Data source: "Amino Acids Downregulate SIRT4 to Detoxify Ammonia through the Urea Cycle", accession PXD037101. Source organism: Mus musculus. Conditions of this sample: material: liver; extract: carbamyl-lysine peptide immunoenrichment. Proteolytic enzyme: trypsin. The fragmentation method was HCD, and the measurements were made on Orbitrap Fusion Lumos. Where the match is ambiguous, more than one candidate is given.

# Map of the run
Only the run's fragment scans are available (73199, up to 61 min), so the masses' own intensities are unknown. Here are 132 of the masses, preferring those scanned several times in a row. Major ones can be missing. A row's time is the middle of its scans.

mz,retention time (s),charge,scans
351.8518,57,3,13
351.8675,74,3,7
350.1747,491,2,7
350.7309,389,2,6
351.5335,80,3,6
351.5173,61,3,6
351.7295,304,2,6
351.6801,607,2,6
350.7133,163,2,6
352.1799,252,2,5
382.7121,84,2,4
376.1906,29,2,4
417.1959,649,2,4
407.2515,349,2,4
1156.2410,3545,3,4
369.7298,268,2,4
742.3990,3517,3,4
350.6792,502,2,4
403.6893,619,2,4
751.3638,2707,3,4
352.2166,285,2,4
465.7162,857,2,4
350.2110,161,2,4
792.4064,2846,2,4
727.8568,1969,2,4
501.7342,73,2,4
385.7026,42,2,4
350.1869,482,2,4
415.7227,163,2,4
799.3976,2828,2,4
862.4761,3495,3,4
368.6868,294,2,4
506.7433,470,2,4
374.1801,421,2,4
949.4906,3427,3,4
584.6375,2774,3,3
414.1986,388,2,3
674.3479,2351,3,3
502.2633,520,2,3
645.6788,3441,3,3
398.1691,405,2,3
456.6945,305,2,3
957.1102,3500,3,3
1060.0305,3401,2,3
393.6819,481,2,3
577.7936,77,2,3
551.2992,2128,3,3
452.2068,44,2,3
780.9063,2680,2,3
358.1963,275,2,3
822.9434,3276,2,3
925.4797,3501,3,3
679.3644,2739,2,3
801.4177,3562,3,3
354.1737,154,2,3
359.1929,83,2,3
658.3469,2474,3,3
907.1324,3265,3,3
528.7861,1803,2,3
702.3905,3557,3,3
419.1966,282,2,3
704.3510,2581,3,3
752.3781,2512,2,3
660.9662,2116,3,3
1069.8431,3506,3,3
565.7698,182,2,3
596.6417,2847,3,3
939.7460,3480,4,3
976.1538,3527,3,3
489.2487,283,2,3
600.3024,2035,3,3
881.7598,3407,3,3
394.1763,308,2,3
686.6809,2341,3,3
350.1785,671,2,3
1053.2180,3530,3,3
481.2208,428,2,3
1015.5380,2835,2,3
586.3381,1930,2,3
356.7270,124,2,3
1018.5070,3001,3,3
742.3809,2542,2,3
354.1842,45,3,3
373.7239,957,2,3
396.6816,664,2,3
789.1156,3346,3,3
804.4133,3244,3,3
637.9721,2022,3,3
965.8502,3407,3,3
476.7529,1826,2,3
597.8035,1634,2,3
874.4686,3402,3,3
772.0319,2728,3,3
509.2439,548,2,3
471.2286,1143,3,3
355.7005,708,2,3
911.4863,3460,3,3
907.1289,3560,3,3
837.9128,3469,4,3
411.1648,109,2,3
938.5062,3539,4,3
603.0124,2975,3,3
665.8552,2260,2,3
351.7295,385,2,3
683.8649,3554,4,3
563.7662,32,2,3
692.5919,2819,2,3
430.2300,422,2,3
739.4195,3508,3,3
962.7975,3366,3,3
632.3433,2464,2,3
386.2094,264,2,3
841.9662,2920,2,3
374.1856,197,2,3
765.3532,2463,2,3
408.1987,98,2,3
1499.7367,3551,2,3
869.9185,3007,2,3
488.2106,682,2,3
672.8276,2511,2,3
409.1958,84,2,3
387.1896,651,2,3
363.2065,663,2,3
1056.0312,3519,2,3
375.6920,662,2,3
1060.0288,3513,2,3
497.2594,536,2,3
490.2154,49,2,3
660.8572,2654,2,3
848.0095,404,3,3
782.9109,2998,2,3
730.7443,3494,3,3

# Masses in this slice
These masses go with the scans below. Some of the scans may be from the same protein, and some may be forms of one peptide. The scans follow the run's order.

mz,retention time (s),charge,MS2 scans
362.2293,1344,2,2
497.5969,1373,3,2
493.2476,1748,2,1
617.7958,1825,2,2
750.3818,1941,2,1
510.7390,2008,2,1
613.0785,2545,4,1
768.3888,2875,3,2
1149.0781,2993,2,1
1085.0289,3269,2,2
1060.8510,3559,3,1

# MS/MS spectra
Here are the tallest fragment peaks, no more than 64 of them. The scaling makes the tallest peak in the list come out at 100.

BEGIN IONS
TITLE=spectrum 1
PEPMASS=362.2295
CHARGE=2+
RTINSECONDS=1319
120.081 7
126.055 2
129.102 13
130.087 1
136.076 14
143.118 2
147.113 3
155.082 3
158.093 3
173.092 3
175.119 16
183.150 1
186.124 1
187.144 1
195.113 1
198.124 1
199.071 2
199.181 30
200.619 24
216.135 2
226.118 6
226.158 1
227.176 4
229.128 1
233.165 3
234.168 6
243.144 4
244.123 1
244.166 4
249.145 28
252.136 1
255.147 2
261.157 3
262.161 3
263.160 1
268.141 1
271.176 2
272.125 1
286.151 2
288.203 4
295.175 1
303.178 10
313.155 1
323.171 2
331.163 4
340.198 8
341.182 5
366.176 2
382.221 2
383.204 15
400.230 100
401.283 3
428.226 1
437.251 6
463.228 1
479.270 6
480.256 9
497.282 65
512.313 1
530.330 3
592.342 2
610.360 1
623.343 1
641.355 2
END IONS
Match: LLPPGAR
Confidence in the match: probable
Competing matches: none
Labelled peaks:
int PG: 155.082
y1-NH3+: 158.093
y1+: 175.119
int PP: 195.113
a2+: 199.181
y4++: 200.619
int PGA: 226.118
b2+: 227.176
y2-NH3+: 229.128
y5++: 249.145
int PPG: 252.136
y3-NH3+: 286.151
y3+: 303.178
int PPGA: 323.171
y4-H2O+: 382.221
y4-NH3+: 383.204
y4+: 400.230
y5-NH3+: 480.256
y5+: 497.282

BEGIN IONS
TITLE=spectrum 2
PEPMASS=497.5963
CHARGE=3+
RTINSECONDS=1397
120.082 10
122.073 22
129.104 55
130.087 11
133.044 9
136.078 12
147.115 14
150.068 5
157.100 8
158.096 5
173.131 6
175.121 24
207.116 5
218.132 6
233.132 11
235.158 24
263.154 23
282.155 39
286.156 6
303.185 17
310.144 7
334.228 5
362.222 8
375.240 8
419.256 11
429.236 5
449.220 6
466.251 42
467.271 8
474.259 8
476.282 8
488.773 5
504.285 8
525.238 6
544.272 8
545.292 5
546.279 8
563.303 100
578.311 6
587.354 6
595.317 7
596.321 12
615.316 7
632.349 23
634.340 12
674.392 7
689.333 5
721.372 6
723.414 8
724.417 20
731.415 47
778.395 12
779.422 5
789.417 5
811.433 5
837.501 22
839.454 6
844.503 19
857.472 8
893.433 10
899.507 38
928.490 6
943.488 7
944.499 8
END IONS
Match: KKFPPDGSAPYGAR
Confidence in the match: secure
Competing matches: none
Labelled peaks:
immonium F: 120.082
b2++: 129.104
immonium Y: 136.078
y1-NH3+: 158.096
y1+: 175.121
y5++: 282.155
y3-NH3+: 286.156
y3+: 303.185
int PPD: 310.144
b8++: 429.236
y4-NH3+: 449.220
y4+: 466.251
int PPDGSA: 525.238
y11++: 544.272
y5-NH3+: 546.279
y5+: 563.303
y6+: 634.340
y7+: 721.372
y8+: 778.395
b8-H2O+: 839.454
b8+: 857.472
y9+: 893.433

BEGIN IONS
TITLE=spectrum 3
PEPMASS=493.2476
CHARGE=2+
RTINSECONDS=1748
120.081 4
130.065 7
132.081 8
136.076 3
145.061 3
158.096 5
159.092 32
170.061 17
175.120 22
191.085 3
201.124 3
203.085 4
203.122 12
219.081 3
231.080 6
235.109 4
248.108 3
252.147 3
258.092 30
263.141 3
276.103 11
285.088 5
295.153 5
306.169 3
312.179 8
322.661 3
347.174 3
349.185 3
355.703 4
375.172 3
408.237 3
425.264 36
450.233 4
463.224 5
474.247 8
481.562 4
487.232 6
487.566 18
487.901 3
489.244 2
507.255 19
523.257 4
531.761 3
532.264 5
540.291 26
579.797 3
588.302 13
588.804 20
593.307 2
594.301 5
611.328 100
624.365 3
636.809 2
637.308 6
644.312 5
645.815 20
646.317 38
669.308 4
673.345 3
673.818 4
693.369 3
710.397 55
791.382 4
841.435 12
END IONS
Match: GSMVADIHR
Confidence in the match: secure
Competing matches: none
Labelled peaks:
b2+: 145.061
y1+: 175.120
int SM-CO: 191.085
int SM: 219.081
a3+: 248.108
b3-H2O+: 258.092
b3+: 276.103
y2-NH3+: 295.153
y5++: 306.169
y2+: 312.179
a4+: 347.174
y6++: 355.703
b4+: 375.172
y3-NH3+: 408.237
y3+: 425.264
y4+: 540.291
y5-NH3+: 594.301
y5+: 611.328
y6-NH3+: 693.369
y6+: 710.397
y7+: 841.435

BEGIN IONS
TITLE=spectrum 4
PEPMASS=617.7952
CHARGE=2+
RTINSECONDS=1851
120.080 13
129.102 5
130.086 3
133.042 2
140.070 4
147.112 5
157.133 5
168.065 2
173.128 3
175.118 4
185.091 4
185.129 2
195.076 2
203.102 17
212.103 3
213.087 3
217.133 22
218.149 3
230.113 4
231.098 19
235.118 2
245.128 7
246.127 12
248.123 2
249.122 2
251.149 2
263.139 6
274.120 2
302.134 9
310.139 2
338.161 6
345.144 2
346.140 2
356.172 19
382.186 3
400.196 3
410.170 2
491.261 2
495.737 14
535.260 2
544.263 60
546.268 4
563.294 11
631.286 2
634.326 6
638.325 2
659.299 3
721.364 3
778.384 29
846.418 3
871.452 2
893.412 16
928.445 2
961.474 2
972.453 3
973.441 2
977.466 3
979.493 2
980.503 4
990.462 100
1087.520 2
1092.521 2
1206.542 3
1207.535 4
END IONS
Compared with scan 2, this peptide measures about 256.19 Da lighter. Recurring here: scan 2's y1+, y5+, y6+, y7+, y8+ and y11++.
Match: FPPDGSAPYGAR
Confidence in the match: secure
Competing matches: none
Labelled peaks:
immonium F: 120.080
y1+: 175.118
int PD-CO: 185.091
int PD: 213.087
a2+: 217.133
b2+: 245.128
int PPD: 310.139
y10++: 495.737
y11-H2O++: 535.260
y11++: 544.263
y5-NH3+: 546.268
y5+: 563.294
y6+: 634.326
y7+: 721.364
y8+: 778.384
y9+: 893.412
y10-H2O+: 972.453
y10-NH3+: 973.441
y10+: 990.462
y11+: 1087.520

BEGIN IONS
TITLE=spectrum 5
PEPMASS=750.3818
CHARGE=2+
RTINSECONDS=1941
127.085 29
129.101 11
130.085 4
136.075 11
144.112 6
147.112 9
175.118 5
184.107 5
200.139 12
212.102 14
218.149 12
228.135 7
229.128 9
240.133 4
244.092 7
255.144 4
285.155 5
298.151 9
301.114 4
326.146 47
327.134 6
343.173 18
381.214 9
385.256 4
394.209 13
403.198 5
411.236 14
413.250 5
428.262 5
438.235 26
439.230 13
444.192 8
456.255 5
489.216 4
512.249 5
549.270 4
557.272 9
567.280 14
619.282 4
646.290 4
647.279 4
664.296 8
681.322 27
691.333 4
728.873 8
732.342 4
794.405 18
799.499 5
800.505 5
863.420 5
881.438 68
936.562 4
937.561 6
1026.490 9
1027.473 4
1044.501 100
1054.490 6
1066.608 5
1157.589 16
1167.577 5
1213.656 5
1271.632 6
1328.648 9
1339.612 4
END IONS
Match: K[+43.0058]GNIYSLNEGYAK
Confidence in the match: probable
Competing matches: none
Labelled peaks:
y1-H2O+: 129.101
y1-NH3+: 130.085
immonium Y: 136.075
a1+: 144.112
y1+: 147.112
y2-H2O+: 200.139
b2-NH3+: 212.102
y2+: 218.149
int NI: 228.135
b2+: 229.128
int NE: 244.092
int GNI: 285.155
int NEG: 301.114
b3-NH3+: 326.146
b3+: 343.173
y3+: 381.214
a4+: 428.262
y4+: 438.235
b4-NH3+: 439.230
b4+: 456.255
y5-H2O+: 549.270
y5+: 567.280
y6-NH3+: 664.296
y6+: 681.322
y7+: 794.405
y8-H2O+: 863.420
y8+: 881.438
y9-H2O+: 1026.490
y9-NH3+: 1027.473
y9+: 1044.501
y10+: 1157.589
y11+: 1271.632
y12+: 1328.648

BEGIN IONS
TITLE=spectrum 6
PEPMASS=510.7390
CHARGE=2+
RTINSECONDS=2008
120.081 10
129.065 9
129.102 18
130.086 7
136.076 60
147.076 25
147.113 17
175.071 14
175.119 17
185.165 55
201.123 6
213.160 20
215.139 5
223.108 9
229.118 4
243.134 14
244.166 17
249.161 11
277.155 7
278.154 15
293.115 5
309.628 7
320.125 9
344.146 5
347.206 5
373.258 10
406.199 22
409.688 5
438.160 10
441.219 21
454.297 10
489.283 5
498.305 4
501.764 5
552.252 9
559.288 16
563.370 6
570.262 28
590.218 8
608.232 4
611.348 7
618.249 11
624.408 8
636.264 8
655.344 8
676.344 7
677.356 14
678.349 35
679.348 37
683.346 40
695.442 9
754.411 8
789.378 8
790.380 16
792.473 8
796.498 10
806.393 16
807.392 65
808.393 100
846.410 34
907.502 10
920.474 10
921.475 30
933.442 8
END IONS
Match: SSYLEYMK
Confidence in the match: secure
Competing matches: none
Labelled peaks:
y1-H2O+: 129.102
y1-NH3+: 130.086
immonium Y: 136.076
a2+: 147.076
y1+: 147.113
b2+: 175.071
y2+: 278.154
b3-H2O+: 320.125
int YLE: 406.199
y3+: 441.219
y4-H2O+: 552.252
y4+: 570.262
y5+: 683.346
y6+: 846.410
y7+: 933.442

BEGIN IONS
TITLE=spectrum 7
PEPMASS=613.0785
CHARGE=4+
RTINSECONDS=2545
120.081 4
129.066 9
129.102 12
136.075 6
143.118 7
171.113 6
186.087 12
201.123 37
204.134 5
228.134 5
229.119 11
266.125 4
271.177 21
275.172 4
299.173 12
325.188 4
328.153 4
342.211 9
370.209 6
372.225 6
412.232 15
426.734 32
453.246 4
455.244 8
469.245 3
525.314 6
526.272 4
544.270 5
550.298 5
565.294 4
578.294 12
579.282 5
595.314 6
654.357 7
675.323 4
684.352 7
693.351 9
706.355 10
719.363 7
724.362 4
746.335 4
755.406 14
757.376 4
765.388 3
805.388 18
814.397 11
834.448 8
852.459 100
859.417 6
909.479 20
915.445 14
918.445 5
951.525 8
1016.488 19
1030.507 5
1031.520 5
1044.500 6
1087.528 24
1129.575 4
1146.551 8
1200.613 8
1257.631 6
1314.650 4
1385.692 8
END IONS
Match: AGGLATTGDK[+57.0215]DILDIVPTEIHQK
Confidence in the match: favoured
Competing matches: none
Labelled peaks:
b2+: 129.066
y1-H2O+: 129.102
int GL-CO: 143.118
int GL: 171.113
b3+: 186.087
int DI-CO: 201.123
int GGL: 228.134
int DI: 229.119
int HQ: 266.125
a4+: 271.177
y2+: 275.172
b4+: 299.173
int PTE: 328.153
a5+: 342.211
b5+: 370.209
y3+: 412.232
y7++: 426.734
b6-H2O+: 453.246
y4+: 525.314
int PTEIH: 578.294
y5+: 654.357
b14-H2O++: 684.352
b14++: 693.351
int PTEIHQ: 706.355
y6+: 755.406
y7-H2O+: 834.448
y7+: 852.459
y8+: 951.525
b11+: 1044.500
b14+: 1385.692

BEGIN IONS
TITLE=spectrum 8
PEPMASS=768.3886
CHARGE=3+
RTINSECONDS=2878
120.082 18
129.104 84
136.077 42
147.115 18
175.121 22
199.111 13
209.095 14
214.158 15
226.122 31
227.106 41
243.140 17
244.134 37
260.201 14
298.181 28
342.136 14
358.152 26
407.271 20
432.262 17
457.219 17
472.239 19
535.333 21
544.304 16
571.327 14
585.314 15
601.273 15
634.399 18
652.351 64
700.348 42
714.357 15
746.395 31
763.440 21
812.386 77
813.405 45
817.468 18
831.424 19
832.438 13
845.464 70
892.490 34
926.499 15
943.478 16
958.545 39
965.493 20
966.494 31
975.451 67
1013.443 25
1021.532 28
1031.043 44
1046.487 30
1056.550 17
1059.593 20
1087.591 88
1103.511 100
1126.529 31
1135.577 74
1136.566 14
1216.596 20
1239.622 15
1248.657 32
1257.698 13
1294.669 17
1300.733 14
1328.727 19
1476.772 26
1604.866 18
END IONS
Match: EYRPSLVLELGAYC[+57.0215]GYSAVR
Confidence in the match: secure
Competing matches: none
Labelled peaks:
immonium Y: 136.077
y1+: 175.121
int PSL: 298.181
y4+: 432.262
b9++: 544.304
y6+: 652.351
b6+: 746.395
y7+: 812.386
a7+: 817.468
b7+: 845.464
b8+: 958.545
y8+: 975.451
y9+: 1046.487
a9+: 1059.593
b9+: 1087.591
y10+: 1103.511
y11+: 1216.596
b11+: 1257.698

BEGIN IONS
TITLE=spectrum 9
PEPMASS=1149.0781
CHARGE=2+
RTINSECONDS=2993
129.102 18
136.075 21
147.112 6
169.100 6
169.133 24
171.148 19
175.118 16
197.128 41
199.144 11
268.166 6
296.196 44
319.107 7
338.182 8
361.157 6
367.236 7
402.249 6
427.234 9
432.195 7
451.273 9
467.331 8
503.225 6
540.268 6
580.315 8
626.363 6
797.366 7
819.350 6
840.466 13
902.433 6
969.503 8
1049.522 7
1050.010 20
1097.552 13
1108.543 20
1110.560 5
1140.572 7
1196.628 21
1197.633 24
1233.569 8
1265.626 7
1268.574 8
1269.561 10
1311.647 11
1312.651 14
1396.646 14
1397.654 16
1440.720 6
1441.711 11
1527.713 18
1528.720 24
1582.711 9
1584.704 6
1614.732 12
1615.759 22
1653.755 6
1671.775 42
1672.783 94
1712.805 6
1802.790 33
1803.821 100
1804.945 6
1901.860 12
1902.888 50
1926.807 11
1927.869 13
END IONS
Match: KAPVVMGSSEDVQEFLEIYR
Confidence in the match: secure
Competing matches: none
Labelled peaks:
immonium Y: 136.075
y1+: 175.118
int APV: 268.166
int PVV: 296.196
y2+: 338.182
int APVV: 367.236
int PVVM: 427.234
y3+: 451.273
y4+: 580.315
b6+: 626.363
y6+: 840.466
y7+: 969.503
y18++: 1049.522
y8+: 1097.552
prec-NH3++: 1140.572
y9+: 1196.628
y9+ iso1: 1197.633
y10+: 1311.647
y10+ iso1: 1312.651
y11+: 1440.720
y11+ iso1: 1441.711
y12+: 1527.713
y12+ iso1: 1528.720
y14-H2O+: 1653.755
y14+: 1671.775
y16+: 1901.860

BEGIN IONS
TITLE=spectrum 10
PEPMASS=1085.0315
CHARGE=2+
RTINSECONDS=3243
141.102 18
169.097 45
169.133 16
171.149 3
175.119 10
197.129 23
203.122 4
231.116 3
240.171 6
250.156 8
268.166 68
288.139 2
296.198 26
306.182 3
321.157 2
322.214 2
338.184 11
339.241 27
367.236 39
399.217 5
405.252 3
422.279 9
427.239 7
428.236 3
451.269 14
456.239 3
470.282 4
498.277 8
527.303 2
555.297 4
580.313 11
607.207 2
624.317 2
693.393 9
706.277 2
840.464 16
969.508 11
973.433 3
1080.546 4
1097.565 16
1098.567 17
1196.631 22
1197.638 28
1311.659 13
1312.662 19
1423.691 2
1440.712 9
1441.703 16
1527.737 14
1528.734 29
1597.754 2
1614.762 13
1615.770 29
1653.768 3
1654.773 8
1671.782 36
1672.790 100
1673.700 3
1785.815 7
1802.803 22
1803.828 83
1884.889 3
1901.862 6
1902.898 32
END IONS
Compared with scan 9, the neutral mass is about 128.09 Da lighter. Recurring here: that scan's y6+, y7+, y8+, y9+, y10+, y11+, y12+ and y14+. Moved by the same mass: scan 9's b6+ to 498.277 (b5+ here).
Match: APVVMGSSEDVQEFLEIYR
Confidence in the match: secure
Competing matches: none
Labelled peaks:
a2+: 141.102
b2+: 169.097
int PV-CO: 169.133
y1+: 175.119
int PV: 197.129
int VM-CO: 203.122
int VM: 231.116
a3+: 240.171
b3-H2O+: 250.156
b3+: 268.166
int VMG: 288.139
int PVV: 296.198
y2-NH3+: 321.157
y2+: 338.184
a4+: 339.241
b4+: 367.236
int PVVM: 427.239
y3+: 451.269
a5+: 470.282
b5+: 498.277
a6+: 527.303
b6+: 555.297
y4+: 580.313
b7-H2O+: 624.317
y5+: 693.393
y6+: 840.464
y7+: 969.508
b10+: 973.433
y8-NH3+: 1080.546
y8+: 1097.565
y8+ iso1: 1098.567
y9+: 1196.631
y9+ iso1: 1197.638
y10+: 1311.659
y10+ iso1: 1312.662
y11-NH3+: 1423.691
y11+: 1440.712
y12+: 1527.737
y13-NH3+: 1597.754
y13+: 1614.762
y14-H2O+: 1653.768
y14-NH3+: 1654.773
y14+: 1671.782
y15-NH3+: 1785.815
y15+: 1802.803
y16-NH3+: 1884.889

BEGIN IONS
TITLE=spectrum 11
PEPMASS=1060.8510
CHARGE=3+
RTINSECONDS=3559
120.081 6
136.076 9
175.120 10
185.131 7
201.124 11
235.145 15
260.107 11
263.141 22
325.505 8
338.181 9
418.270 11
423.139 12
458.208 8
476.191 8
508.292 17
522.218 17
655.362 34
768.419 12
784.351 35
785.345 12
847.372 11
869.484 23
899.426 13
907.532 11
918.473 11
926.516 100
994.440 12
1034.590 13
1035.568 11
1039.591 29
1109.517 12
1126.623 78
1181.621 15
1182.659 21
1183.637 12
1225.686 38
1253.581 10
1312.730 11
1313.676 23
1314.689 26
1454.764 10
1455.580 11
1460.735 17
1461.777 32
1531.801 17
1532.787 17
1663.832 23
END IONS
Match: YVVC[+57.0215]FDPLDGSSNIDC[+57.0215]LVSIGTIFGIYR
Confidence in the match: probable
Competing matches: none
Labelled peaks:
immonium F: 120.081
immonium Y: 136.076
y1+: 175.120
int SI: 201.124
a2+: 235.145
int VC[+57.0215]: 260.107
b2+: 263.141
y2+: 338.181
int C[+57.0215]FD: 423.139
y4+: 508.292
y5+: 655.362
b6+: 784.351
y7+: 869.484
y8+: 926.516
y9+: 1039.591
b9+: 1109.517
y10+: 1126.623
y11+: 1225.686
b11+: 1253.581

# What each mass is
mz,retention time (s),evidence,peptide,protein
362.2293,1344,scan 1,LLPPGAR,Comt (or a close relative)
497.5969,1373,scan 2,KKFPPDGSAPYGAR,Fbp1
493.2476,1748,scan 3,GSMVADIHR,Fbp1
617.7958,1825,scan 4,FPPDGSAPYGAR,Fbp1
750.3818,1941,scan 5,K[+43.0058]GNIYSLNEGYAK,Fbp1
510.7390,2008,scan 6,SSYLEYMK,Comt
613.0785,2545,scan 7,AGGLATTGDK[+57.0215]DILDIVPTEIHQK (uncertain),"Fbp1, if the peptide is right"
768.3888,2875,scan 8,EYRPSLVLELGAYC[+57.0215]GYSAVR,Comt
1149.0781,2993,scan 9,KAPVVMGSSEDVQEFLEIYR,Fbp1
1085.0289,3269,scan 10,APVVMGSSEDVQEFLEIYR,Fbp1
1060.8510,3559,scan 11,YVVC[+57.0215]FDPLDGSSNIDC[+57.0215]LVSIGTIFGIYR,Fbp1

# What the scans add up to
- Scans 1, 6 and 8: 3 peptides of Catechol O-methyltransferase (Comt, O88587). These scans cover residues 99-118, 122-128 and 238-245 of its 265 residues. 1 of the peptides could also come from a close relative.
- Scans 2, 3, 4, 5, 9, 10 and 11: 7 peptides of Fructose-1,6-bisphosphatase 1 (Fbp1, Q9QXD6). These scans cover residues 114-141, 206-218, 231-244, 247-255 and 314-333 of its 338 residues. Scan 7 may belong here too.